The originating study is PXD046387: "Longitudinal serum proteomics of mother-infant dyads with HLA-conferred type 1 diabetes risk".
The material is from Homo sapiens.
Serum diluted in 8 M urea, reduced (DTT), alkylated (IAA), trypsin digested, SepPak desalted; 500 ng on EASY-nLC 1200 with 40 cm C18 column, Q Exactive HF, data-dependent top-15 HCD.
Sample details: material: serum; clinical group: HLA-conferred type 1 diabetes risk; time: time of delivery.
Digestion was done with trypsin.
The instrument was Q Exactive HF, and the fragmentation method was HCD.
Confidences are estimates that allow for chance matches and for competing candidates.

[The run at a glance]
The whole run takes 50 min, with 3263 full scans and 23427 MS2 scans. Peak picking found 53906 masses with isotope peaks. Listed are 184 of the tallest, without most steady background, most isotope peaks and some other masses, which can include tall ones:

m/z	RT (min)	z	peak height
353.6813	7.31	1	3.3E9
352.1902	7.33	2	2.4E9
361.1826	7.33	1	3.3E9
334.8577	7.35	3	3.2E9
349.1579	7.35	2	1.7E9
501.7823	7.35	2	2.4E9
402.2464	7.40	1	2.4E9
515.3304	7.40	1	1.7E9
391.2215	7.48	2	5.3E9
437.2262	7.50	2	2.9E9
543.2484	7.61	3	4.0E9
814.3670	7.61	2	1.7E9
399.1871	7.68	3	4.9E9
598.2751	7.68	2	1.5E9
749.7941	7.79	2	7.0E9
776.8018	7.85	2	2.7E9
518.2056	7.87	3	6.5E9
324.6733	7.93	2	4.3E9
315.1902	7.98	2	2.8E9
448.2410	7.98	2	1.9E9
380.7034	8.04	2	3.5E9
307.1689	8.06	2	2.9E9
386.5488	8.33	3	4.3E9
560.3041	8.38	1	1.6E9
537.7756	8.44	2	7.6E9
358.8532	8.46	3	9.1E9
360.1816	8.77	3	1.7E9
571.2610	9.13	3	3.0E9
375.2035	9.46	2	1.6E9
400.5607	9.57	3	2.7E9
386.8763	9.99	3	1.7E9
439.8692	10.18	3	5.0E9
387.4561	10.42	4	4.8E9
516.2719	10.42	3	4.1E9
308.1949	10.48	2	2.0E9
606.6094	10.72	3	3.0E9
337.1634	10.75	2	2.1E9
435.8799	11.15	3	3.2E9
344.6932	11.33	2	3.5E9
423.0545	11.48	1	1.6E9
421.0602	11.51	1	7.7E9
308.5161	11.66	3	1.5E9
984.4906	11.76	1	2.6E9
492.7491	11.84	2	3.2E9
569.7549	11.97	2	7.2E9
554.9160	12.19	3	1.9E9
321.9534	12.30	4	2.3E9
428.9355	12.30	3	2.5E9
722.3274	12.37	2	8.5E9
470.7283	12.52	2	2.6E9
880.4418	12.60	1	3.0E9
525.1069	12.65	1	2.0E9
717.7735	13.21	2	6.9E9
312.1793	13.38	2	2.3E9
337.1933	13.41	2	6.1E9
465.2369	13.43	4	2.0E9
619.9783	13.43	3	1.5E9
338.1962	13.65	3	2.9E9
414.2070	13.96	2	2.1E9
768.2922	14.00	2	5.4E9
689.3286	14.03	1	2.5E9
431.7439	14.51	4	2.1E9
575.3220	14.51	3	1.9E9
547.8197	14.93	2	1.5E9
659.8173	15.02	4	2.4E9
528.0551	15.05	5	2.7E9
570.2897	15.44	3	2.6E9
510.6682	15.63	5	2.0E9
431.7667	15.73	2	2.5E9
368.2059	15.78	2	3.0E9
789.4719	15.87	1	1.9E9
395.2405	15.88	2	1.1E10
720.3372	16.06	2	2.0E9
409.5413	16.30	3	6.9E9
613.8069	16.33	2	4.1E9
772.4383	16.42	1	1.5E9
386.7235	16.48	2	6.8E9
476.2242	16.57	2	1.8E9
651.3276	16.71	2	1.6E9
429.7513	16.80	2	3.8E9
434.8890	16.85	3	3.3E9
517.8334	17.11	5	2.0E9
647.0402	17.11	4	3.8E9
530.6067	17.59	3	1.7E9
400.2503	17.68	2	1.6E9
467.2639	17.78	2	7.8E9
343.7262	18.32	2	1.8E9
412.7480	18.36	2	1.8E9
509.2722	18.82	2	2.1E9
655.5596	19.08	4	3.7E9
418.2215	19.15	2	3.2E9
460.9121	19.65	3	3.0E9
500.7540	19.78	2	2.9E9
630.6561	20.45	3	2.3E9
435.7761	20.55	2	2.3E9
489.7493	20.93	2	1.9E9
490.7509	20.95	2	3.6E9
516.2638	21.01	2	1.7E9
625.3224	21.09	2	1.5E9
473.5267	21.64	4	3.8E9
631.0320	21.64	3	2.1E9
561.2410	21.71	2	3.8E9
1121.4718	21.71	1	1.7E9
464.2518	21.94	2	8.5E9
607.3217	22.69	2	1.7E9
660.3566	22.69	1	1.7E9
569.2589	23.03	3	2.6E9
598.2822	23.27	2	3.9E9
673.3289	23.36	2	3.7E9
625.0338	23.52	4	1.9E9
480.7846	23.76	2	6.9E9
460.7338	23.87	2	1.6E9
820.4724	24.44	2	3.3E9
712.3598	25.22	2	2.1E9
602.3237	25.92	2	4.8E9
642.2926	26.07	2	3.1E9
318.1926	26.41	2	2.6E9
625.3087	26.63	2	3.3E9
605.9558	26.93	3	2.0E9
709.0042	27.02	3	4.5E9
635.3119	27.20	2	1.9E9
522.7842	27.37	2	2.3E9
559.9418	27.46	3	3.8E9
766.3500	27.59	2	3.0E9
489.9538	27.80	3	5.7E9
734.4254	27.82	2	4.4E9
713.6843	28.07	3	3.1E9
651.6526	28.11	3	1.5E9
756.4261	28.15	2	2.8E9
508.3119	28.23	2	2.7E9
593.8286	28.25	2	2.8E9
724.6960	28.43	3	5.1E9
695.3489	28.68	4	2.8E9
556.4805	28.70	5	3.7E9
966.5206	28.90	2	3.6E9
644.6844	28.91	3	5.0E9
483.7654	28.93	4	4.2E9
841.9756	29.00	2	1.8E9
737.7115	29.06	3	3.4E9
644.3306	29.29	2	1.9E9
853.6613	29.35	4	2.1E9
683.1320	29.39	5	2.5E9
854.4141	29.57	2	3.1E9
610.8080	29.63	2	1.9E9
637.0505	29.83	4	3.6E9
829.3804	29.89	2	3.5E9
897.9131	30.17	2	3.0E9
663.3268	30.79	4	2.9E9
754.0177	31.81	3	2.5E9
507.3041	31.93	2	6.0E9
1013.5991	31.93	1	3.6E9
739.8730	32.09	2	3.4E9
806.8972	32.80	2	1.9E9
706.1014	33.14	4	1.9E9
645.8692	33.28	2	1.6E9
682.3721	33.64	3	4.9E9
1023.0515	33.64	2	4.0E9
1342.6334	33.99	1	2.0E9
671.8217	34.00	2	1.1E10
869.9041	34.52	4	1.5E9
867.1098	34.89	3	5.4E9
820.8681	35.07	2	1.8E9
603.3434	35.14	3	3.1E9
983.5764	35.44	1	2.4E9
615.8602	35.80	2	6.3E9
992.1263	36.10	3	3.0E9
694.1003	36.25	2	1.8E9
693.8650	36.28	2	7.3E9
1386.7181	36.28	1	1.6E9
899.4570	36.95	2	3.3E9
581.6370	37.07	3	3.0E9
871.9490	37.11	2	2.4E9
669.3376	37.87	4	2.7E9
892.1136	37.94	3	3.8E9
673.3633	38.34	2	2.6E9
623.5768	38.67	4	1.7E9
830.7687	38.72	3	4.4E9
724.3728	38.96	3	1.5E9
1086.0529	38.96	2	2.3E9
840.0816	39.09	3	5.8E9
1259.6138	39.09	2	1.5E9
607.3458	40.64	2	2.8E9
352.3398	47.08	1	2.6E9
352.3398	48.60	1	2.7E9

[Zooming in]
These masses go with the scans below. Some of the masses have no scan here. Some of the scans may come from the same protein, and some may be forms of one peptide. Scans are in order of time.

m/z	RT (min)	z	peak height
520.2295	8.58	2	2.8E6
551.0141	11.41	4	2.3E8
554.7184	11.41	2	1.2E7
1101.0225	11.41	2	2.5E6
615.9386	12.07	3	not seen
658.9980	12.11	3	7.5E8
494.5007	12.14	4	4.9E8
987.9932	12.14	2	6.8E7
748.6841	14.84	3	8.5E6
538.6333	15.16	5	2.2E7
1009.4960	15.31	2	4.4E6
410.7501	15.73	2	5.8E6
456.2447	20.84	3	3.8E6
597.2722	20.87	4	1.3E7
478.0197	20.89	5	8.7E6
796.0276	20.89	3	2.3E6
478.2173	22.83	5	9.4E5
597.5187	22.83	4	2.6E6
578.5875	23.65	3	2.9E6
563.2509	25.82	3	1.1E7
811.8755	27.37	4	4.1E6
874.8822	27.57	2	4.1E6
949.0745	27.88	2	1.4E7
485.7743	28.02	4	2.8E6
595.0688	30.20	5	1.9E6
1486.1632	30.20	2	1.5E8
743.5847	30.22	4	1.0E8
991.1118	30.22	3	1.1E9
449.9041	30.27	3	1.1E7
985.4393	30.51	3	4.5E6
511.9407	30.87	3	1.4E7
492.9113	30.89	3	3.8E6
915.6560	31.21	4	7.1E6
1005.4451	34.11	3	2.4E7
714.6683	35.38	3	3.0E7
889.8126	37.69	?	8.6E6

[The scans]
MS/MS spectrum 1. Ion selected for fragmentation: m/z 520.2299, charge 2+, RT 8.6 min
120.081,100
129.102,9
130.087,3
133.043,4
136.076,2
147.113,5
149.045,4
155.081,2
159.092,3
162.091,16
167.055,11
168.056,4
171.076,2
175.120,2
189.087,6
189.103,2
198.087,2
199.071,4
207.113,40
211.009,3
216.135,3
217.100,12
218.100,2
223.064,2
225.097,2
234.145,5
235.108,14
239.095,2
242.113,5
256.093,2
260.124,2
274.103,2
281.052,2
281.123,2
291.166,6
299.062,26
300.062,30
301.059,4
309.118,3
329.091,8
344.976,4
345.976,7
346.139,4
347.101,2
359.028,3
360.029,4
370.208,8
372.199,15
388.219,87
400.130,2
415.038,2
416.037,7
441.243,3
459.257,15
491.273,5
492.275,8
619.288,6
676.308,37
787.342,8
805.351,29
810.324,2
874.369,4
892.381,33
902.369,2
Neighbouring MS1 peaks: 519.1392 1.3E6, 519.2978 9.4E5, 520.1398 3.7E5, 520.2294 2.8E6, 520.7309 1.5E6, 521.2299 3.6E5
Candidate peptides:
* FSEGC[Carbamidomethyl]APGSK, probability 99%
Fragment assignments:
120.081 imm F
129.102 y1-H2O+
130.087 y1-NH3+
133.043 imm C(cam)
147.113 y1+
155.081 PG internal
207.113 a2+
216.135 y2-H2O+
217.100 b2-H2O+
234.145 y2+
235.108 b2+
242.113 PGS internal
256.093 SEG-H2O internal
274.103 SEG internal
291.166 y3+
329.091 EGC[Carbamidomethyl]-H2O internal
346.139 b3-H2O+
347.101 EGC[Carbamidomethyl] internal
370.208 y4-H2O+
388.219 y4+
441.243 y5-H2O+
459.257 y5+
619.288 y6+
676.308 y7+
787.342 y8-H2O+
805.351 y8+
874.369 y9-H2O+
892.381 y9+

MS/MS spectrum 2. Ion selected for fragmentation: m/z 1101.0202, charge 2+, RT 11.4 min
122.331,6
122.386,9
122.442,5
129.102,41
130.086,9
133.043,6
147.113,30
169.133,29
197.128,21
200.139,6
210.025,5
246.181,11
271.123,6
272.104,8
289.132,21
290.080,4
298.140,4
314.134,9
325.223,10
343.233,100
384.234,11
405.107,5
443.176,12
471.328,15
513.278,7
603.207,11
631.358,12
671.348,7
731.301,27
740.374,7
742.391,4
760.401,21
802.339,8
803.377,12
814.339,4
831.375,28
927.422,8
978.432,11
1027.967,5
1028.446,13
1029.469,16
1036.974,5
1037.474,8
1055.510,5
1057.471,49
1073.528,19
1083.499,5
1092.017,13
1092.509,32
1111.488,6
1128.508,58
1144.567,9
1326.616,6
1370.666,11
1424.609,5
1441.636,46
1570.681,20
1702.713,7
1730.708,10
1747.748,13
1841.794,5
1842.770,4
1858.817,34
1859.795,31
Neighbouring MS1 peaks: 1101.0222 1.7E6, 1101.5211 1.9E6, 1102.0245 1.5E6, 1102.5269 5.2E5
Candidate peptides:
* NLREGTC[Carbamidomethyl]PEAPTDEC[Carbamidomethyl]KPVK, probability 99%
Fragment assignments:
129.102 y1-H2O+
130.086 y1-NH3+
133.043 imm C(cam)
147.113 y1+
169.133 PV-CO internal
197.128 PV internal
200.139 a2+
246.181 y2+
289.132 C[Carbamidomethyl]K internal
290.080 EC[Carbamidomethyl] internal
298.140 PEA internal
314.134 PTD internal
325.223 y3-H2O+
343.233 y3+
384.234 b3+
405.107 DEC[Carbamidomethyl] internal
443.176 PTDE internal
471.328 y4+
513.278 b4+
603.207 PTDEC[Carbamidomethyl] internal
631.358 y5+
671.348 b6+
731.301 PTDEC[Carbamidomethyl]K internal
742.391 y6-H2O+
760.401 y6+
803.377 a7+
831.375 b7+
978.432 b17++
1027.967 b18++
1055.510 y9-H2O+
1057.471 b9+
1073.528 y9+
1092.017 precursor-H2O++
1092.509 precursor-NH3++
1111.488 b10-NH3+
1128.508 b10+
1144.567 y10+
1326.616 b12+
1370.666 y12+
1424.609 b13-NH3+
1441.636 b13+
1570.681 b14+
1702.713 a15+
1730.708 b15+
1858.817 b16+

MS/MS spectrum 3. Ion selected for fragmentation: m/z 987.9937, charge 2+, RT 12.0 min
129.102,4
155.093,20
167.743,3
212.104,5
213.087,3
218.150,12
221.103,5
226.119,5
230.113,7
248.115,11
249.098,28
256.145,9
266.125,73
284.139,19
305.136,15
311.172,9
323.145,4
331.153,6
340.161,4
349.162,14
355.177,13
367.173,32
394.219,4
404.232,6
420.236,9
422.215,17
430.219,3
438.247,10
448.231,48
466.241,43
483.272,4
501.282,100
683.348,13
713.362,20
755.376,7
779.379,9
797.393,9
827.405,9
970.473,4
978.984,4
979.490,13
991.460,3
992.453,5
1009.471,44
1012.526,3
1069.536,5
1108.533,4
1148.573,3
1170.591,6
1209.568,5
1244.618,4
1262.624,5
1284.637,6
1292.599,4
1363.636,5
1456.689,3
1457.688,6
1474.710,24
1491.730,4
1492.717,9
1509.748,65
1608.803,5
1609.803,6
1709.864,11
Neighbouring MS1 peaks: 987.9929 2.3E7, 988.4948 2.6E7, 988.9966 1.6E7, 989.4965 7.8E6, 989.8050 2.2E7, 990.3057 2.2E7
Candidate peptides:
* HQTVPQNTGGKNPDPWAK, probability 99%
Fragment assignments:
129.102 y1-H2O+
212.104 NP internal
213.087 PD internal
218.150 y2+
226.119 PQ internal
230.113 QT internal
248.115 b2-H2O+
249.098 b2-NH3+
256.145 PW-CO internal
266.125 b2+
284.139 PW internal
340.161 PQN internal
349.162 b3-H2O+
355.177 PWA internal
367.173 b3+
404.232 y3+
438.247 a4+
448.231 b4-H2O+
466.241 b4+
483.272 y4-H2O+
501.282 y4+
713.362 y6+
755.376 y14++
827.405 y7+
978.984 precursor-H2O++
1012.526 y9+
1069.536 y10+
1148.573 b11+
1170.591 y11+
1244.618 b12-H2O+
1262.624 b12+
1284.637 y12+
1456.689 b14-H2O+
1457.688 b14-NH3+
1474.710 b14+
1491.730 y14-H2O+
1492.717 y14-NH3+
1509.748 y14+
1608.803 y15+
1609.803 y15+ iso1
1709.864 y16+

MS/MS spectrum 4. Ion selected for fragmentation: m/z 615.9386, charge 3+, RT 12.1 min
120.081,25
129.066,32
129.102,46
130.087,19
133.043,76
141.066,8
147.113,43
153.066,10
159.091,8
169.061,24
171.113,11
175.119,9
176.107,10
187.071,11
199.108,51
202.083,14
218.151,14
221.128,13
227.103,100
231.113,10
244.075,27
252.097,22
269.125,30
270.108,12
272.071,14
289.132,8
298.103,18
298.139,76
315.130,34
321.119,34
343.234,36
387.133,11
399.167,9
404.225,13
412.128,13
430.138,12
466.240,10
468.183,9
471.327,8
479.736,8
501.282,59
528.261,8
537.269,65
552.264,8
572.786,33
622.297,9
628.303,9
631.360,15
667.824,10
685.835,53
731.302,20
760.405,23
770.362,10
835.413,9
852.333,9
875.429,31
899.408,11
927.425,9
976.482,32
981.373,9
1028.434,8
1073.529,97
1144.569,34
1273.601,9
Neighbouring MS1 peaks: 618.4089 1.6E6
Relative to scan 2, the neutral mass is about 355.23 Da lighter. Recurring here: scan 2's y1+, y3+, y4+, y5+, y6+, y9+ and y10+.
Candidate peptides:
* EGT[Formyl]C[Carbamidomethyl]PEAPTDEC[Carbamidomethyl]KPVK, probability 80%
* [Formyl]-EGTC[Carbamidomethyl]PEAPTDEC[Carbamidomethyl]KPVK, probability 5%
Fragment assignments for the leading candidate:
129.102 y1-H2O+
130.087 y1-NH3+
133.043 imm C(cam)
147.113 y1+
169.061 b2-H2O+
187.071 b2+
298.103 b3-H2O+
298.139 PEA internal
343.234 y3+
387.133 T[Formyl]C[Carbamidomethyl]P internal
471.327 y4+
479.736 y8-H2O++
528.261 y9-H2O++
537.269 y9++
572.786 y10++
628.303 y11-H2O++
631.360 y5+
685.835 y12++
731.302 PTDEC[Carbamidomethyl]K internal
760.405 y6+
875.429 y7+
976.482 y8+
1073.529 y9+
1144.569 y10+
1273.601 y11+

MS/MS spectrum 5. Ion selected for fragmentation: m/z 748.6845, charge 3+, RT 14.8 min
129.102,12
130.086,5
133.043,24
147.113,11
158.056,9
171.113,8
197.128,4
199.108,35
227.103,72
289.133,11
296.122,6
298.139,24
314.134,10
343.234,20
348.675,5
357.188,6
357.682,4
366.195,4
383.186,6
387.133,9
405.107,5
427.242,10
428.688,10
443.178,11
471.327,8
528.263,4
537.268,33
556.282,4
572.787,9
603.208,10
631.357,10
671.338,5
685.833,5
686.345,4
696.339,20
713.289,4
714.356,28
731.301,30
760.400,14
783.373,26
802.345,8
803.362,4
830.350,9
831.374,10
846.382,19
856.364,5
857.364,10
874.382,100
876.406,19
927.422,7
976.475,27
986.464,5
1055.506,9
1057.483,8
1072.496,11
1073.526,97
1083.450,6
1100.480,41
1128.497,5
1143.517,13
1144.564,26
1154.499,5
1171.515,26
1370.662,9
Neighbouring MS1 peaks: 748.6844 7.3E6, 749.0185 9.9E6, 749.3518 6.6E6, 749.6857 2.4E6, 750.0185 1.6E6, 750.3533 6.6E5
Compared with scan 2, this peptide measures about 43.01 Da heavier. Recurring here: that scan's y1+, y3+, y4+, y5+, y6+, y9+, y10+ and y12+. Shifted by that mass: scan 2's b3+ to 427.242, b4+ to 556.282, b6+ to 714.356, b7+ to 874.382, b9+ to 1100.480.
Candidate peptides:
* [Carbamyl]-NLREGTC[Carbamidomethyl]PEAPTDEC[Carbamidomethyl]KPVK, probability 85%
* something else, probability 15%
Fragment assignments:
129.102 y1-H2O+
130.086 y1-NH3+
133.043 imm C(cam)
147.113 y1+
158.056 b1+
171.113 PT-CO internal
197.128 PV internal
199.108 PT internal
227.103 PE internal
289.133 C[Carbamidomethyl]K internal
296.122 PTD-H2O internal
298.139 PEA internal
314.134 PTD internal
343.234 y3+
348.675 b6-H2O++
357.682 b6++
387.133 C[Carbamidomethyl]PE internal
405.107 DEC[Carbamidomethyl] internal
427.242 b3+
428.688 b7-H2O++
443.178 PTDE internal
471.327 y4+
528.263 y9-H2O++
537.268 y9++
556.282 b4+
572.787 y10++
603.208 PTDEC[Carbamidomethyl] internal
631.357 y5+
685.833 y12++
696.339 b6-H2O+
714.356 b6+
731.301 PTDEC[Carbamidomethyl]K internal
760.400 y6+
856.364 b7-H2O+
857.364 b7-NH3+
874.382 b7+
976.475 y8+
1073.526 y9+
1083.450 b9-NH3+
1100.480 b9+
1143.517 a10+
1144.564 y10+
1154.499 b10-NH3+
1171.515 b10+
1370.662 y12+

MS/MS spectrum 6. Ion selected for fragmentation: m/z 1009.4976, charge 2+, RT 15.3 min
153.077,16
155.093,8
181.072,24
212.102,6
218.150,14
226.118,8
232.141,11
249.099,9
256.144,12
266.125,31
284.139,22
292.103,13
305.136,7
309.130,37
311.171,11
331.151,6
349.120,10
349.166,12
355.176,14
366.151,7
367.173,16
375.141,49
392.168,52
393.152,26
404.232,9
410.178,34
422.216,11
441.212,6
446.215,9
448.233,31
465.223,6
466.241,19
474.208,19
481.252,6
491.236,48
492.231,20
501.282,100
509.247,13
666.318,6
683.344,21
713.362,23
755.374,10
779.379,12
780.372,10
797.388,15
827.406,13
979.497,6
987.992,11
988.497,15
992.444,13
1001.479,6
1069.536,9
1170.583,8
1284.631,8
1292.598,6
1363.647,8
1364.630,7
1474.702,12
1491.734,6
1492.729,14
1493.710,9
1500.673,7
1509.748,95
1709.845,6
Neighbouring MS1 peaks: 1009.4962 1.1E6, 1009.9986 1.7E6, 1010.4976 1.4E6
Relative to scan 3, the neutral mass is about 43.01 Da heavier. Shared peaks include that scan's y6+, y7+, y10+, y11+, y12+, y14+, y14++ and y16+. Moved by the same mass: scan 3's b2+ to 309.130, b3+ to 410.178, b4+ to 509.247.
Candidate peptides:
* [Carbamyl]-HQTVPQNTGGKNPDPWAK, probability 90%
Fragment assignments:
153.077 a1+
181.072 b1+
212.102 NP internal
218.150 y2+
226.118 PQ internal
256.144 PW-CO internal
284.139 PW internal
292.103 b2-NH3+
309.130 b2+
355.176 PWA internal
392.168 b3-H2O+
393.152 b3-NH3+
404.232 y3+
410.178 b3+
441.212 PQNT internal
481.252 a4+
491.236 b4-H2O+
501.282 y4+
509.247 b4+
713.362 y6+
755.374 y14++
827.406 y7+
1069.536 y10+
1170.583 y11+
1284.631 y12+
1491.734 y14-H2O+
1492.729 y14-NH3+
1500.673 b14-NH3+
1509.748 y14+
1709.845 y16+

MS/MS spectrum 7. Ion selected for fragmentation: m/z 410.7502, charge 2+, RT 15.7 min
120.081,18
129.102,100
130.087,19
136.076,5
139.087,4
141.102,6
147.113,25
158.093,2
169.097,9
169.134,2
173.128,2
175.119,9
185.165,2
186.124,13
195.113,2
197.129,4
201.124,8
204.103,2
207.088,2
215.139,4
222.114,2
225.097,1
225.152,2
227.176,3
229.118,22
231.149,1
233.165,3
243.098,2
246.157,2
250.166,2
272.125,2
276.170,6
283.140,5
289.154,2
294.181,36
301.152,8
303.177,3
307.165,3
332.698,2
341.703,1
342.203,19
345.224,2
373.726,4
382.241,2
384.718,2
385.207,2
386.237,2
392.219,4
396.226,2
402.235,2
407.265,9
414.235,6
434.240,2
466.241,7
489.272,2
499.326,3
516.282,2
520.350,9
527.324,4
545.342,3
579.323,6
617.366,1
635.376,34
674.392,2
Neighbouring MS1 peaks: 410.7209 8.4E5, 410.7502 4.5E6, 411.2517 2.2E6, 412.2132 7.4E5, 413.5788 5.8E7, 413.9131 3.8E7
Candidate peptides:
* GKDLLFK, probability 99%
Fragment assignments:
120.081 imm F
129.102 y1-H2O+
130.087 y1-NH3+
147.113 y1+
169.097 b2-NH3+
186.124 b2+
201.124 DL-CO internal
227.176 LL internal
229.118 DL internal
276.170 y2-H2O+
283.140 b3-H2O+
294.181 y2+
301.152 b3+
342.203 DLL internal
373.726 y6-NH3++
382.241 y6++
386.237 a4+
396.226 b4-H2O+
402.235 precursor-NH3++
407.265 y3+
414.235 b4+
489.272 DLLF internal
499.326 a5+
520.350 y4+
527.324 b5+
617.366 y5-H2O+
635.376 y5+
674.392 b6+

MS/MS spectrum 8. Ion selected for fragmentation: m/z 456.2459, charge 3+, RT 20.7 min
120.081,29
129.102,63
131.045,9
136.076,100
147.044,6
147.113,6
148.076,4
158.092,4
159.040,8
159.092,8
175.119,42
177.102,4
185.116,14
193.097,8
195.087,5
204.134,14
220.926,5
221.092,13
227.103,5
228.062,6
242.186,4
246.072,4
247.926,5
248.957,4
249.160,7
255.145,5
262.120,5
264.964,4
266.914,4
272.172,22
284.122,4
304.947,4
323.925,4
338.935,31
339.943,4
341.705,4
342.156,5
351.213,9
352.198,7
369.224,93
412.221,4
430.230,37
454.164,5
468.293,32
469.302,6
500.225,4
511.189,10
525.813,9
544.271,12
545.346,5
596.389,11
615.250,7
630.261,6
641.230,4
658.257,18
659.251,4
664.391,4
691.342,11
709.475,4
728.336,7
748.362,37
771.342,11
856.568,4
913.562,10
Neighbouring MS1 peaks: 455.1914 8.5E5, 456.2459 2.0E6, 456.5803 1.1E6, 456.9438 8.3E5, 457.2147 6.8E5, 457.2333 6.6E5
Candidate peptides:
* [Carbamyl]-DSAHGFLKVPPR, probability 90%
Fragment assignments:
120.081 imm F
131.045 a1+
158.092 y1-NH3+
159.040 b1+
175.119 y1+
185.116 y3++
195.087 HG internal
228.062 b2-H2O+
242.186 LK internal
246.072 b2+
255.145 y2-NH3+
272.172 y2+
342.156 HGF internal
351.213 y3-H2O+
352.198 y3-NH3+
369.224 y3+
454.164 b4+
468.293 y4+
511.189 b5+
525.813 y9++
596.389 y5+
630.261 a6+
658.257 b6+
709.475 y6+
771.342 b7+
913.562 y8+

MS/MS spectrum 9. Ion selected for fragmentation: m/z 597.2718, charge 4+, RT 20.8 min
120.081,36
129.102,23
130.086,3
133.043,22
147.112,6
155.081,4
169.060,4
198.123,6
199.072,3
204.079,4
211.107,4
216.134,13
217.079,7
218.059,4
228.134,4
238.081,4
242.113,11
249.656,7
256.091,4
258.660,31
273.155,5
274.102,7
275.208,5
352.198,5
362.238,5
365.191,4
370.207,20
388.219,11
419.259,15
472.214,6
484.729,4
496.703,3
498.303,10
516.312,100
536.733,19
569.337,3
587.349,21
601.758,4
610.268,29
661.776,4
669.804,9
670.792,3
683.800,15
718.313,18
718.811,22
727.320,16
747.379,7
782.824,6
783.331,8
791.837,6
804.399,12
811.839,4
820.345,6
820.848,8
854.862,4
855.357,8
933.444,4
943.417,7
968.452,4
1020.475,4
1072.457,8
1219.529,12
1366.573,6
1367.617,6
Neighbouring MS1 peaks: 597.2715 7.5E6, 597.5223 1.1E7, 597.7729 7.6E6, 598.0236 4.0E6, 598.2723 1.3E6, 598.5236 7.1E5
Candidate peptides:
* INHC[Carbamidomethyl]RFDEFFSEGC[Carbamidomethyl]APGSKK, probability 99%
Fragment assignments:
120.081 imm F
129.102 y1-H2O+
130.086 y1-NH3+
133.043 imm C(cam)
147.112 y1+
155.081 PG internal
198.123 SK-H2O internal
199.072 SE-H2O internal
211.107 b2-NH3+
216.134 SK internal
217.079 SE internal
218.059 GC[Carbamidomethyl] internal
228.134 b2+
242.113 PGS internal
249.656 y5-H2O++
256.091 SEG-H2O internal
258.660 y5++
273.155 GSK internal
274.102 SEG internal
275.208 y2+
362.238 y3+
365.191 b3+
370.207 PGSK internal
419.259 y4+
472.214 b7++
498.303 y5-H2O+
516.312 y5+
536.733 b8++
569.337 y6-H2O+
587.349 y6+
601.758 b9-NH3++
610.268 b9++
683.800 b10++
718.313 b11-H2O++
718.811 b11-H2O++ iso1
727.320 b11++
747.379 y7+
783.331 b12-NH3++
791.837 b12++
804.399 y8+
811.839 b13-NH3++
820.345 b13++
820.848 b13++ iso1
933.444 y9+
943.417 b7+
1020.475 y10+
1072.457 b8+
1219.529 b9+

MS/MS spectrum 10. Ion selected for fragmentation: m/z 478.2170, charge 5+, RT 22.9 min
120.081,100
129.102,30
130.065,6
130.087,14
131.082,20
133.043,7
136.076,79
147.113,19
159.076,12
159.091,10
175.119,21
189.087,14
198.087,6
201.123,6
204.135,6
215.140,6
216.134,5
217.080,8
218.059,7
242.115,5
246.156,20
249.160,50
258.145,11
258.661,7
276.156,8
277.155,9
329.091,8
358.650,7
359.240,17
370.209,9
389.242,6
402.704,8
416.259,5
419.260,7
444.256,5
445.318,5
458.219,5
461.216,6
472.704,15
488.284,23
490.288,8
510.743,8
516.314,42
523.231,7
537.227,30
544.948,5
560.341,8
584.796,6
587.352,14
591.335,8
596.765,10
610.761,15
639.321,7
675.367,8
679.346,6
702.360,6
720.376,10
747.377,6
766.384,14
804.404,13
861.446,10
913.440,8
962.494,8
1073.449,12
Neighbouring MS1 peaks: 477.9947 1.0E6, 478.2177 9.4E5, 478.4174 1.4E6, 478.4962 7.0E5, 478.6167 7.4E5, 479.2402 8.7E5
Relative to scan 9, this peptide measures about 0.99 Da heavier. Shared peaks include that scan's y1+, y4+, y5+, y5++, y6+, y7+ and y8+. Moved by the same mass, divided by the ion's charge: that scan's b7++ to 472.704, b8+ to 1073.449, b8++ to 537.227, b9++ to 610.761.
Candidate peptides:
* IN[Deamidated]HC[Carbamidomethyl]RFDEFFSEGC[Carbamidomethyl]APGSKK, probability 90%
Fragment assignments:
120.081 imm F
129.102 y1-H2O+
130.087 y1-NH3+
133.043 imm C(cam)
147.113 y1+
201.123 a2+
242.115 PGS internal
258.661 y5++
370.209 PGSK internal
402.704 y8++
419.260 y4+
458.219 y9-H2O++
472.704 b7++
510.743 y10++
516.314 y5+
537.227 b8++
587.352 y6+
610.761 b9++
747.377 y7+
804.404 y8+
1073.449 b8+

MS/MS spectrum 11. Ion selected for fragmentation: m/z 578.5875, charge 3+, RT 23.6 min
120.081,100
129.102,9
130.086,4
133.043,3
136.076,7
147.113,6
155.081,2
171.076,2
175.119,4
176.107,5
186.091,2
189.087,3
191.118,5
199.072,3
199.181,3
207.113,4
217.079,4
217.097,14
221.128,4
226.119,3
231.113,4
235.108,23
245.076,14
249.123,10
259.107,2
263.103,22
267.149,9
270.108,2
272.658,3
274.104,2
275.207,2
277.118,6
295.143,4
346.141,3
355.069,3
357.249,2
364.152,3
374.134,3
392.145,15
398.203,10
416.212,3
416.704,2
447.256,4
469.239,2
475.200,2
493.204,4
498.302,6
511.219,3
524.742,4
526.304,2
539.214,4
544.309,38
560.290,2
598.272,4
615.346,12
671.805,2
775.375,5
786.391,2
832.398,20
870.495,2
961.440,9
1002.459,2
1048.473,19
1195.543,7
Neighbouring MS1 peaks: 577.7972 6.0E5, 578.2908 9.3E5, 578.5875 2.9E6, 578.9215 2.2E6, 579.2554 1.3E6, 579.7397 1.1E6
Candidate peptides:
* FDEFFSEGC[Carbamidomethyl]APGS[Formyl]KK, probability 90%
Fragment assignments:
120.081 imm F
129.102 y1-H2O+
130.086 y1-NH3+
133.043 imm C(cam)
147.113 y1+
155.081 PG internal
226.119 APG internal
235.108 a2+
245.076 DE internal
249.123 EF-CO internal
259.107 EF-H2O internal
263.103 b2+
267.149 FF-CO internal
270.108 PGS[Formyl] internal
272.658 y5++
274.104 SEG internal
275.207 y2+
277.118 EF internal
295.143 FF internal
364.152 a3+
374.134 b3-H2O+
392.145 b3+
398.203 PGS[Formyl]K internal
416.704 y8++
447.256 y4+
511.219 a4+
524.742 y10++
526.304 y5-H2O+
539.214 b4+
544.309 y5+
598.272 y11++
615.346 y6+
671.805 y12++
775.375 y7+
832.398 y8+
961.440 y9+
1048.473 y10+
1195.543 y11+

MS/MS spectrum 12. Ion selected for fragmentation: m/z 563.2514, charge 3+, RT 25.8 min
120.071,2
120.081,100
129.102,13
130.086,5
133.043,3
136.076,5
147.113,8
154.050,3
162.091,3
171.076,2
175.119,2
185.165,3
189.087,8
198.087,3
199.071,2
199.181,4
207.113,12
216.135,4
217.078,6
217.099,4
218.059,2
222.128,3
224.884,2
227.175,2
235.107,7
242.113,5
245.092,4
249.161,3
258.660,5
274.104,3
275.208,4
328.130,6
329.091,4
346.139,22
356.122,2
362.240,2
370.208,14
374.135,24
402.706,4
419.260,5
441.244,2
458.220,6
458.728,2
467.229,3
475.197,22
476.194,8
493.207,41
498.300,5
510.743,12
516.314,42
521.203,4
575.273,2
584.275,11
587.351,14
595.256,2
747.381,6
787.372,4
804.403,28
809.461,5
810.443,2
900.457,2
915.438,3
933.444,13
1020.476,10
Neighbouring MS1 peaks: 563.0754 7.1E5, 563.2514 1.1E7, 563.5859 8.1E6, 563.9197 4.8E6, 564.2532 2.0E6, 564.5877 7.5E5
Against scan 9, this peptide measures about 698.33 Da lighter. Recurring here: scan 9's y4+, y5+, y5++, y6+, y7+, y8+, y9+ and y10+. Moved by the same mass: that scan's b7+ to 245.092 (b2+ here), b8+ to 374.135 (b3+ here), b9+ to 521.203 (b4+ here).
Candidate peptides:
* FD[Dehydrated]EFFSEGC[Carbamidomethyl]APGSKK, probability 80%
* FDE[Dehydrated]FFSEGC[Carbamidomethyl]APGSKK, probability 5%
Fragment assignments for the leading candidate:
120.081 imm F
129.102 y1-H2O+
130.086 y1-NH3+
133.043 imm C(cam)
147.113 y1+
207.113 FS-CO internal
216.135 SK internal
217.099 a2+
218.059 GC[Carbamidomethyl] internal
235.107 FS internal
242.113 PGS internal
245.092 b2+
258.660 y5++
274.104 SEG internal
275.208 y2+
346.139 a3+
356.122 b3-H2O+
362.240 y3+
370.208 PGSK internal
374.135 b3+
402.706 y8++
419.260 y4+
458.220 y9-H2O++
467.229 y9++
493.207 a4+
498.300 y5-H2O+
510.743 y10++
516.314 y5+
521.203 b4+
575.273 y11-H2O++
584.275 y11++
587.351 y6+
747.381 y7+
787.372 y8-NH3+
804.403 y8+
915.438 y9-H2O+
933.444 y9+
1020.476 y10+

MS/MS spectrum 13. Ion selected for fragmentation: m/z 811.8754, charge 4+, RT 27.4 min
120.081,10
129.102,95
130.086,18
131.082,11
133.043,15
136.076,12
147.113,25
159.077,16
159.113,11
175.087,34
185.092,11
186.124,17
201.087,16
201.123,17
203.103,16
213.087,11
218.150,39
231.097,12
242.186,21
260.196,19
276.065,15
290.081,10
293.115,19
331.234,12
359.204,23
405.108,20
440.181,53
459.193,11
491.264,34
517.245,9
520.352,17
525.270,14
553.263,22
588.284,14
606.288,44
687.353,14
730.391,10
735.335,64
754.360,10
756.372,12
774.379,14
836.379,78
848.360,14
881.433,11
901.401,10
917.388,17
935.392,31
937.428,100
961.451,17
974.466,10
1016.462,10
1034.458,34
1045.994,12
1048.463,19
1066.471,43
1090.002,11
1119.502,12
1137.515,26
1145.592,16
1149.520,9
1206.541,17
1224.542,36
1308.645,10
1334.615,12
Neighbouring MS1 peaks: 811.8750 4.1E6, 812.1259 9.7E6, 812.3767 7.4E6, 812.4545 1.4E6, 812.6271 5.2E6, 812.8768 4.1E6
Candidate peptides:
* LKC[Carbamidomethyl]DEW[Oxidation]SVNSVGKIEC[Carbamidomethyl]VSAETTEDC[Carbamidomethyl]IAK, probability 75%
* something else, probability 25%
Fragment assignments:
129.102 y1-H2O+
130.086 y1-NH3+
131.082 SA-CO internal
133.043 imm C(cam)
147.113 y1+
159.077 SA internal
185.092 TT-H2O internal
186.124 GK internal
201.087 AE internal
201.123 y2-NH3+
203.103 TT internal
213.087 ET-H2O internal
218.150 y2+
231.097 ET internal
242.186 b2+
276.065 C[Carbamidomethyl]D internal
290.081 EC[Carbamidomethyl] internal
331.234 y3+
405.108 C[Carbamidomethyl]DE internal
459.193 b7-H2O++
491.264 y4+
517.245 b4+
588.284 y5-H2O+
606.288 y5+
735.335 y6+
836.379 y7+
848.360 b6+
881.433 b15++
917.388 b7-H2O+
935.392 b7+
937.428 y8+
961.451 b16++
1016.462 b8-H2O+
1034.458 b8+
1048.463 y9-H2O+
1066.471 y9+
1090.002 b19++
1119.502 y10-H2O+
1137.515 y10+
1206.541 y11-H2O+
1224.542 y11+
1334.615 b11+

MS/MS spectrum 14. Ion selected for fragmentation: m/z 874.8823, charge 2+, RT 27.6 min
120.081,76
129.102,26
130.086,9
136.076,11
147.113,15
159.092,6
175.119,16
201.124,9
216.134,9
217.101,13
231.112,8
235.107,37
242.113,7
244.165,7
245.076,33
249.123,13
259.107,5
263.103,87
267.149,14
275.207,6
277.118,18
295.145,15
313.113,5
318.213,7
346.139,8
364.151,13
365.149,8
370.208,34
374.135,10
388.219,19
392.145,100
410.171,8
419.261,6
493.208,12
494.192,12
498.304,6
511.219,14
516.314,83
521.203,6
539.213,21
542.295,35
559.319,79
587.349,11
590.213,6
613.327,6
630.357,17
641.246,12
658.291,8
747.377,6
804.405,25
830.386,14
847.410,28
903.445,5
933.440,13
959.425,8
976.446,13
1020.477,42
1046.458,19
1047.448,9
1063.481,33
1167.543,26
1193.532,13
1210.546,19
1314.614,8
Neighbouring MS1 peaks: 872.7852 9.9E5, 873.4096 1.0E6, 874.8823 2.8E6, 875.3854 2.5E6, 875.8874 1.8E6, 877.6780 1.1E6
Candidate peptides: unidentified

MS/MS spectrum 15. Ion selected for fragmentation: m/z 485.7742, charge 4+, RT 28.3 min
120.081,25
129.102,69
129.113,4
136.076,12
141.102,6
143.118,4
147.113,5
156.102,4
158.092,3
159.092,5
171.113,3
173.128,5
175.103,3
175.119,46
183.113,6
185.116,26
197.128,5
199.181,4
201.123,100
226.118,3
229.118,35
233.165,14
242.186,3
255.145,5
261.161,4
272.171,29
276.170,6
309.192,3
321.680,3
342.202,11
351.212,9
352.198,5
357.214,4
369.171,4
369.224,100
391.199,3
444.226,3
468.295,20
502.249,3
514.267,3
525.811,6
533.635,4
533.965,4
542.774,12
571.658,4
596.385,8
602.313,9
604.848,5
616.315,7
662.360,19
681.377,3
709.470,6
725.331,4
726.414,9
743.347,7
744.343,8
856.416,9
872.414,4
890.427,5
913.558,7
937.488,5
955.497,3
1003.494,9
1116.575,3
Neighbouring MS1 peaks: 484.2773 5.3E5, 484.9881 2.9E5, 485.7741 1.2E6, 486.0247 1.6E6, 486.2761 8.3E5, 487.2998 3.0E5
Against scan 8, this peptide measures about 573.35 Da heavier. The peaks in common include scan 8's y2+, y3+, y3++, y4+, y5+, y6+, y8+ and y9++.
Candidate peptides:
* DLLFKDSAHGFLKVPPR, probability 99%
Fragment assignments:
120.081 imm F
129.113 imm R
158.092 y1-NH3+
175.119 y1+
185.116 y3++
197.128 VP internal
201.123 a2+
229.118 b2+
233.165 LF-CO internal
242.186 LK internal
255.145 y2-NH3+
261.161 LF internal
272.171 y2+
276.170 FK internal
342.202 b3+
351.212 y3-H2O+
352.198 y3-NH3+
369.224 y3+
391.199 FKD internal
468.295 y4+
514.267 b9++
525.811 y9++
533.635 y14+++
533.965 y14+++ iso1
542.774 b10++
596.385 y5+
604.848 y11++
616.315 b11++
662.360 y12++
709.470 y6+
726.414 y13++
913.558 y8+

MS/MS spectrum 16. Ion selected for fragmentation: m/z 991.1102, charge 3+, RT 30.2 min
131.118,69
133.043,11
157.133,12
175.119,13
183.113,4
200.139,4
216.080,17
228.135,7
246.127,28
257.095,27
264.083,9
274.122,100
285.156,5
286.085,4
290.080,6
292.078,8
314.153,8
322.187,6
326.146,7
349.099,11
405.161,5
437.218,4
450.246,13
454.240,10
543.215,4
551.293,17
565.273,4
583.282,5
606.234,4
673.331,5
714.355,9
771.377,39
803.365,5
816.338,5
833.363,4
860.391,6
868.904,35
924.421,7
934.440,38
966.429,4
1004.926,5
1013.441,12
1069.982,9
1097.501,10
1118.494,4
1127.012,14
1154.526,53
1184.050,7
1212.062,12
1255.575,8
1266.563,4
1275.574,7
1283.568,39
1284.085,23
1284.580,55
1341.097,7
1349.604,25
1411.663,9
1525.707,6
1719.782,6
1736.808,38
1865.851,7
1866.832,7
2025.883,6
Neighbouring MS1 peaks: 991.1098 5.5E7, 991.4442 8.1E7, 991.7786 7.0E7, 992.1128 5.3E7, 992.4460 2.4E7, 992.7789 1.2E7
Candidate peptides:
* LC[Carbamidomethyl]MGSGLNLC[Carbamidomethyl]EPNNKEGYYGYTGAFR, probability 99%
Fragment assignments:
133.043 imm C(cam)
175.119 y1+
200.139 LN-CO internal
228.135 LN internal
246.127 a2+
264.083 C[Carbamidomethyl]M-CO internal
274.122 b2+
285.156 GLN internal
290.080 C[Carbamidomethyl]E internal
292.078 C[Carbamidomethyl]M internal
322.187 y2+
326.146 PNN internal
349.099 C[Carbamidomethyl]MG internal
405.161 b3+
450.246 y4+
454.240 PNNK internal
551.293 y5+
583.282 PNNKE internal
606.234 b6+
714.355 y6+
771.377 y7+
816.338 b8-NH3+
833.363 b8+
860.391 y15-NH3++
868.904 y15++
924.421 y16-H2O++
934.440 y8+
1004.926 y17-NH3++
1013.441 y17++
1069.982 y18++
1097.501 y9+
1118.494 y19-NH3++
1127.012 y19++
1154.526 y10+
1212.062 y21++
1255.575 y22++
1275.574 y23-NH3++
1283.568 y11+
1284.085 y23++
1284.580 y23++ iso1
1341.097 y24-NH3++
1349.604 y24++
1411.663 y12+
1525.707 y13+
1719.782 y15-NH3+
1736.808 y15+
1865.851 y16+
2025.883 y17+

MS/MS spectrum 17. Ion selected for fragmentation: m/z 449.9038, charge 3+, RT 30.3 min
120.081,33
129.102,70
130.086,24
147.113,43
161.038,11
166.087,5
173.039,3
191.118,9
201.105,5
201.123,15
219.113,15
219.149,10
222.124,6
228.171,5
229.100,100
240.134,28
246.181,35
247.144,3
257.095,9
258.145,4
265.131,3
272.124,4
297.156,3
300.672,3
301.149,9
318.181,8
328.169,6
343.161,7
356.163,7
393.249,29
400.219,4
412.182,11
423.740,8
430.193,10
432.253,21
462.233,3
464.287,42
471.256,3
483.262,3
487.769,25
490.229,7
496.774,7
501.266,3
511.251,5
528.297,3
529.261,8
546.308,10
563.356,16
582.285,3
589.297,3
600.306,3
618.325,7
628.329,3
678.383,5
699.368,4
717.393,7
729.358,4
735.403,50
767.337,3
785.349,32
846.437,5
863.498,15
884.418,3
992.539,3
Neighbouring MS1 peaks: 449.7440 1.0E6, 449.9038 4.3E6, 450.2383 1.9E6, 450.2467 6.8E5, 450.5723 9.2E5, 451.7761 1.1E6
Candidate peptides:
* C[Pyro-carbamidomethyl]LVEKGDVAFVK, probability 75%
* something else, probability 25%
Fragment assignments:
120.081 imm F
129.102 y1-H2O+
130.086 y1-NH3+
147.113 y1+
191.118 AF-CO internal
219.113 AF internal
219.149 FV-CO internal
228.171 y2-H2O+
229.100 a2+
240.134 EK-H2O internal
246.181 y2+
247.144 FV internal
257.095 b2+
258.145 EK internal
272.124 GDV internal
301.149 KGD internal
318.181 VAF internal
328.169 a3+
343.161 GDVA internal
356.163 b3+
393.249 y3+
400.219 KGDV internal
423.740 y8-NH3++
430.193 EKGD internal
432.253 y8++
464.287 y4+
487.769 y9-H2O++
496.774 y9++
546.308 y10++
563.356 y5+
678.383 y6+
717.393 y7-H2O+
735.403 y7+
767.337 b7-H2O+
785.349 b7+
863.498 y8+
884.418 b8+
992.539 y9+

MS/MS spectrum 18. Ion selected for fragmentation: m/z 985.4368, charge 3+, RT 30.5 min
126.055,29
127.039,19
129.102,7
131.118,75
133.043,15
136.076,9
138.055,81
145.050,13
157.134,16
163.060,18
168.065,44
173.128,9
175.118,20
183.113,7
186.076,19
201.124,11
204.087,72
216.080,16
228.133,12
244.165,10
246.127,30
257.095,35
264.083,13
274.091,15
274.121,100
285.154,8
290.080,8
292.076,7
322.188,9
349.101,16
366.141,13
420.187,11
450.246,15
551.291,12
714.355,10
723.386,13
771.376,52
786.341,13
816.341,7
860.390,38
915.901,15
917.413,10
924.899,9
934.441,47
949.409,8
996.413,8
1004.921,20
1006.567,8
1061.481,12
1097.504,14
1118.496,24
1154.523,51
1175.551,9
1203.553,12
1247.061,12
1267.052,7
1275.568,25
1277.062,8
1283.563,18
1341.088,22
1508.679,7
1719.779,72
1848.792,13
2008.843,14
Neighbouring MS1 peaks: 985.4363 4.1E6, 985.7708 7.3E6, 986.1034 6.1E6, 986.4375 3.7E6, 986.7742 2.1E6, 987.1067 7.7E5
Compared with scan 16, this peptide measures about 17.02 Da lighter. Recurring here: scan 16's y4+, y5+, y6+, y7+, y8+, y9+, y10+ and y11+. Shifted by that mass, divided by the ion's charge: that scan's y13+ to 1508.679, y15+ to 1719.779, y15++ to 860.390, y17+ to 2008.843, y17++ to 1004.921.
Candidate peptides:
* LC[Carbamidomethyl]MGSGLNLC[Carbamidomethyl]EPNN[Ammonia-loss]KEGYYGYTGAFR, probability 55%
* LC[Carbamidomethyl]MGSGLNLC[Carbamidomethyl]EPN[Ammonia-loss]NKEGYYGYTGAFR, probability 20%
* something else, probability 25%
Fragment assignments for the leading candidate:
133.043 imm C(cam)
136.076 imm Y
175.118 y1+
228.133 LN internal
246.127 a2+
264.083 C[Carbamidomethyl]M-CO internal
274.121 b2+
285.154 GLN internal
290.080 C[Carbamidomethyl]E internal
292.076 C[Carbamidomethyl]M internal
322.188 y2+
349.101 C[Carbamidomethyl]MG internal
450.246 y4+
551.291 y5+
714.355 y6+
771.376 y7+
816.341 b8-NH3+
860.390 y15++
915.901 y16-H2O++
917.413 y8-NH3+
934.441 y8+
996.413 y17-NH3++
1004.921 y17++
1097.504 y9+
1118.496 y19++
1154.523 y10+
1203.553 y21++
1247.061 y22++
1267.052 y23-NH3++
1275.568 y23++
1283.563 y11+
1341.088 y24++
1508.679 y13+
1719.779 y15+
2008.843 y17+

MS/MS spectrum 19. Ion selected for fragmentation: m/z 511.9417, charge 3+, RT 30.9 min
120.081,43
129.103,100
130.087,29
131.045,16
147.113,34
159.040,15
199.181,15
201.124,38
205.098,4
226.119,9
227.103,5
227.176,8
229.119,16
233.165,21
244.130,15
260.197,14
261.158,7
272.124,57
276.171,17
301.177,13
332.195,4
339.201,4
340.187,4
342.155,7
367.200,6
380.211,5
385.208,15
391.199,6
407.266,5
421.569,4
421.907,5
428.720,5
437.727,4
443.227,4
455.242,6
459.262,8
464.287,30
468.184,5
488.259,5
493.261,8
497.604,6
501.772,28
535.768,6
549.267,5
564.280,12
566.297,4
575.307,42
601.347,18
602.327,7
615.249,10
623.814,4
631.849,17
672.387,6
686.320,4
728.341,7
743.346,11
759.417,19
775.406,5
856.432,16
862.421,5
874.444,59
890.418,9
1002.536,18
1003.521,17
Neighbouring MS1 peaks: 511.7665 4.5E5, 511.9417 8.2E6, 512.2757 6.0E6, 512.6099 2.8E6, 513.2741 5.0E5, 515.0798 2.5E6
Candidate peptides:
* [Carbamyl]-DLLFKDSAHGFLK, probability 85%
* something else, probability 15%
Fragment assignments:
120.081 imm F
129.103 y1-H2O+
130.087 y1-NH3+
131.045 a1+
147.113 y1+
159.040 b1+
199.181 LL-CO internal
205.098 GF internal
227.176 LL internal
233.165 LF-CO internal
244.130 a2+
260.197 y2+
261.158 LF internal
272.124 b2+
276.171 FK internal
301.177 y5++
342.155 HGF internal
367.200 b3-H2O+
380.211 y7++
385.208 b3+
391.199 FKD internal
407.266 y3+
421.569 y11+++
421.907 y11+++ iso1
428.720 y8-H2O++
437.727 y8++
455.242 HGFL internal
459.262 y12+++
464.287 y4+
493.261 y9-NH3++
501.772 y9++
535.768 b9++
564.280 b10++
566.297 y10-H2O++
575.307 y10++
601.347 y5+
631.849 y11++
672.387 y6+
759.417 y7+
775.406 b6+
856.432 y8-H2O+
874.444 y8+
1002.536 y9+

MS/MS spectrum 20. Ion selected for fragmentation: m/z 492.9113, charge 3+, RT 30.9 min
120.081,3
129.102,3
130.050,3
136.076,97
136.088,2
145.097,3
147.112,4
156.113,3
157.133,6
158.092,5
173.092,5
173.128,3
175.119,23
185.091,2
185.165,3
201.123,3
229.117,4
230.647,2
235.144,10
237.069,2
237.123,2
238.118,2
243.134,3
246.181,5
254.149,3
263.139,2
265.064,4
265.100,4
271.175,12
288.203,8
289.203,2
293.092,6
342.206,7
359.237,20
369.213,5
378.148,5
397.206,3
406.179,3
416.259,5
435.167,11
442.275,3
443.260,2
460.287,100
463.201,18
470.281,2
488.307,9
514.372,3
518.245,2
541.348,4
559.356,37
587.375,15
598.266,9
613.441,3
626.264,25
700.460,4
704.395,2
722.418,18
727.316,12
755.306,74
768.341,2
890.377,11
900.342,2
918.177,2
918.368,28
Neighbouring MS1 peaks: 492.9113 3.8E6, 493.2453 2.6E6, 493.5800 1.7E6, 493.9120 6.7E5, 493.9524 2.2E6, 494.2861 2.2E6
Candidate peptides: unassigned

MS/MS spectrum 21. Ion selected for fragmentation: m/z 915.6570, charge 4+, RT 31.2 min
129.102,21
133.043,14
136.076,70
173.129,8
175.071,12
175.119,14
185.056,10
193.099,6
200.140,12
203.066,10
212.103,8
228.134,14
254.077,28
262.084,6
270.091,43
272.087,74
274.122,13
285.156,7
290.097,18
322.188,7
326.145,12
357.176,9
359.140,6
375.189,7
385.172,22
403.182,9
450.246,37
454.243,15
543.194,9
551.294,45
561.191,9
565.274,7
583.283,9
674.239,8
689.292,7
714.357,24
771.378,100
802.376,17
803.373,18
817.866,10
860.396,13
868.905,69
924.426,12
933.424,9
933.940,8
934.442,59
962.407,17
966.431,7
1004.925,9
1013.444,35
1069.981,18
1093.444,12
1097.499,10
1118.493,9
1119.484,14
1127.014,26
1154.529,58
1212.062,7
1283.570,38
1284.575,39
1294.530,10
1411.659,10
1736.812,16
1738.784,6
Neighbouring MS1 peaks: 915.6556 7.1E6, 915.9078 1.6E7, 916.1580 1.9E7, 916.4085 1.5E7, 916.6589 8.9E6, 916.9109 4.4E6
Candidate peptides: no reliable match

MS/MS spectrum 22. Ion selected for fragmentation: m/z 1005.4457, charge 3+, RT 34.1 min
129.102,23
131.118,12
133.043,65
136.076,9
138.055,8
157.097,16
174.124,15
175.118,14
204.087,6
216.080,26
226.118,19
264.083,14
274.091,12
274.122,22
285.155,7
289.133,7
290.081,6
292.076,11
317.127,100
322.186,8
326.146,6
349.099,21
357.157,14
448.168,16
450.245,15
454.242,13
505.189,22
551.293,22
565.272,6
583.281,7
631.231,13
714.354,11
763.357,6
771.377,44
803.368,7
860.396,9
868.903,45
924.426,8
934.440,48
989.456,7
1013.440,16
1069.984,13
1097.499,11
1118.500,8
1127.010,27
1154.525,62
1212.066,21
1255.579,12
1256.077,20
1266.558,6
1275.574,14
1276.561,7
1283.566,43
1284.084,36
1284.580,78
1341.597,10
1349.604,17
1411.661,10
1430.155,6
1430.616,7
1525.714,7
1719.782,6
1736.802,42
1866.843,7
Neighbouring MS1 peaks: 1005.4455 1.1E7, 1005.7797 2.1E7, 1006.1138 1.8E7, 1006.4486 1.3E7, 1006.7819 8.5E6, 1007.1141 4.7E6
Against scan 16, this peptide measures about 43.01 Da heavier. The peaks in common include scan 16's y15++, y17++, y18++, y19++, y21++, y22++, y23++ and y24++. Shifted by that mass: that scan's b2+ to 317.127, b3+ to 448.168.
Candidate peptides:
* [Carbamyl]-LC[Carbamidomethyl]MGSGLNLC[Carbamidomethyl]EPNNKEGYYGYTGAFR, probability 90%
Fragment assignments:
129.102 a1+
133.043 imm C(cam)
136.076 imm Y
157.097 b1+
175.118 y1+
264.083 C[Carbamidomethyl]M-CO internal
274.122 LC[Carbamidomethyl] internal
285.155 GLN internal
289.133 a2+
290.081 C[Carbamidomethyl]E internal
292.076 C[Carbamidomethyl]M internal
317.127 b2+
322.186 y2+
326.146 PNN internal
349.099 C[Carbamidomethyl]MG internal
448.168 b3+
450.245 y4+
454.242 PNNK internal
505.189 b4+
551.293 y5+
583.281 PNNKE internal
631.231 b6-H2O+
714.354 y6+
763.357 y13++
771.377 y7+
860.396 y15-NH3++
868.903 y15++
924.426 y16-H2O++
934.440 y8+
989.456 b9+
1013.440 y17++
1069.984 y18++
1097.499 y9+
1118.500 y19-NH3++
1127.010 y19++
1154.525 y10+
1212.066 y21++
1255.579 y22++
1256.077 y22++ iso1
1275.574 y23-NH3++
1283.566 y11+
1284.084 y23++
1284.580 y23++ iso1
1349.604 y24++
1411.661 y12+
1525.714 y13+
1719.782 y15-NH3+
1736.802 y15+

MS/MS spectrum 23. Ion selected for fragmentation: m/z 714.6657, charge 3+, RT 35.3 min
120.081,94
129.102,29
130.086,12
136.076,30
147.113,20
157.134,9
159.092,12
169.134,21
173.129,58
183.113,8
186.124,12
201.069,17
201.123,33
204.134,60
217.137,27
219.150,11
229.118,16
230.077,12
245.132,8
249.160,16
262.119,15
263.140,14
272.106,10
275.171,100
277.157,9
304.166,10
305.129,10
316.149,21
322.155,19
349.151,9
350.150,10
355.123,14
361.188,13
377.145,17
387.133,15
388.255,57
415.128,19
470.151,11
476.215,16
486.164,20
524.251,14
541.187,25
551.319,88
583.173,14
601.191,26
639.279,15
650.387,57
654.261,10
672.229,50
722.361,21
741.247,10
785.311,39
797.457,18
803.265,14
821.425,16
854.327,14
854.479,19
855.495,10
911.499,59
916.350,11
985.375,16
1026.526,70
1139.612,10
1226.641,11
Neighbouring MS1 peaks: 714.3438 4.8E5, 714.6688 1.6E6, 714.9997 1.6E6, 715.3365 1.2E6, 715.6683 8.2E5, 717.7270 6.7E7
Candidate peptides:
* IMN[Ammonia-loss]GEADAMSLDGGFVYIAGK, probability 65%
* something else, probability 35%
Fragment assignments:
120.081 imm F
129.102 y1-H2O+
130.086 y1-NH3+
136.076 imm Y
147.113 y1+
173.129 SL-CO internal
183.113 SL-H2O internal
186.124 y2-H2O+
201.123 SL internal
204.134 y2+
217.137 a2+
229.118 LD internal
230.077 DGG internal
245.132 b2+
249.160 YI-CO internal
262.119 GGF internal
263.140 VY internal
275.171 y3+
277.157 YI internal
304.166 GFV internal
316.149 SLD internal
355.123 N[Ammonia-loss]GEA internal
361.188 GGFV internal
377.145 DGGF internal
388.255 y4+
415.128 MN[Ammonia-loss]GE internal
551.319 y5+
650.387 y6+
785.311 b8+
797.457 y7+
854.479 y8+
911.499 y9+
916.350 b9+
985.375 b10-H2O+
1026.526 y10+
1139.612 y11+
1226.641 y12+

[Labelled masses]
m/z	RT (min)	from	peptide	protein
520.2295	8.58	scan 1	FSEGC[Carbamidomethyl]APGSK	TF
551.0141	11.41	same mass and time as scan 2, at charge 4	NLREGTC[Carbamidomethyl]PEAPTDEC[Carbamidomethyl]KPVK	TF
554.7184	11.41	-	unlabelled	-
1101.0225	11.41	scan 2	NLREGTC[Carbamidomethyl]PEAPTDEC[Carbamidomethyl]KPVK	TF
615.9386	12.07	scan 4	EGT[Formyl]C[Carbamidomethyl]PEAPTDEC[Carbamidomethyl]KPVK (site uncertain)	TF
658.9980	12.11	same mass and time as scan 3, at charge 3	HQTVPQNTGGKNPDPWAK	TF
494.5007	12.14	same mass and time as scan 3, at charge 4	HQTVPQNTGGKNPDPWAK	TF
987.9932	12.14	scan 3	HQTVPQNTGGKNPDPWAK	TF
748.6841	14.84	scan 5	[Carbamyl]-NLREGTC[Carbamidomethyl]PEAPTDEC[Carbamidomethyl]KPVK	TF
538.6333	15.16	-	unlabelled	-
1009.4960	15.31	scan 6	[Carbamyl]-HQTVPQNTGGKNPDPWAK	TF
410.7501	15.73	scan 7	GKDLLFK	TF
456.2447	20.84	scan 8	[Carbamyl]-DSAHGFLKVPPR	TF
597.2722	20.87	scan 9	INHC[Carbamidomethyl]RFDEFFSEGC[Carbamidomethyl]APGSKK	TF
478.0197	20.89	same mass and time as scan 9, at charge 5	INHC[Carbamidomethyl]RFDEFFSEGC[Carbamidomethyl]APGSKK	TF
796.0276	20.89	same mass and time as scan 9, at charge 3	INHC[Carbamidomethyl]RFDEFFSEGC[Carbamidomethyl]APGSKK	TF
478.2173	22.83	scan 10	IN[Deamidated]HC[Carbamidomethyl]RFDEFFSEGC[Carbamidomethyl]APGSKK	TF
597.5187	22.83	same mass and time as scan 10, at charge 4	IN[Deamidated]HC[Carbamidomethyl]RFDEFFSEGC[Carbamidomethyl]APGSKK	TF
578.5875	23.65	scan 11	FDEFFSEGC[Carbamidomethyl]APGS[Formyl]KK	TF
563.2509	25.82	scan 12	FD[Dehydrated]EFFSEGC[Carbamidomethyl]APGSKK (site uncertain)	TF
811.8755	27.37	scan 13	LKC[Carbamidomethyl]DEW[Oxidation]SVNSVGKIEC[Carbamidomethyl]VSAETTEDC[Carbamidomethyl]IAK (uncertain)	TF, if the peptide is right
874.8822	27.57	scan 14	unlabelled	-
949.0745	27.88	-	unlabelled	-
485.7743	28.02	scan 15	DLLFKDSAHGFLKVPPR	TF
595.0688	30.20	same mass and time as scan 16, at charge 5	LC[Carbamidomethyl]MGSGLNLC[Carbamidomethyl]EPNNKEGYYGYTGAFR	TF
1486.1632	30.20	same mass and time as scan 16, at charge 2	LC[Carbamidomethyl]MGSGLNLC[Carbamidomethyl]EPNNKEGYYGYTGAFR	TF
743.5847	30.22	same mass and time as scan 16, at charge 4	LC[Carbamidomethyl]MGSGLNLC[Carbamidomethyl]EPNNKEGYYGYTGAFR	TF
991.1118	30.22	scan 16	LC[Carbamidomethyl]MGSGLNLC[Carbamidomethyl]EPNNKEGYYGYTGAFR	TF
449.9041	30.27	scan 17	C[Pyro-carbamidomethyl]LVEKGDVAFVK (uncertain)	TF, if the peptide is right
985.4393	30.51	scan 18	LC[Carbamidomethyl]MGSGLNLC[Carbamidomethyl]EPNN[Ammonia-loss]KEGYYGYTGAFR (uncertain)	TF, if the peptide is right
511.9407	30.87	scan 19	[Carbamyl]-DLLFKDSAHGFLK	TF
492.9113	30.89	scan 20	unlabelled	-
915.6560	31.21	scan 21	unlabelled	-
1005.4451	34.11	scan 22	[Carbamyl]-LC[Carbamidomethyl]MGSGLNLC[Carbamidomethyl]EPNNKEGYYGYTGAFR	TF
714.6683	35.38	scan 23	IMN[Ammonia-loss]GEADAMSLDGGFVYIAGK (uncertain)	TF, if the peptide is right
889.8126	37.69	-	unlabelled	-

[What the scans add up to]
- Scans 1, 2, 3, 4, 5, 6, 7, 8, 9, 10, 11, 12, 15, 16, 19 and 22: 11 peptides of Serotransferrin (TF, P02787). These scans cover residues 309-327, 344-362, 490-509, 516-541 and 554-571 of its 698 residues. Scans 13, 17, 18 and 23 may belong here too.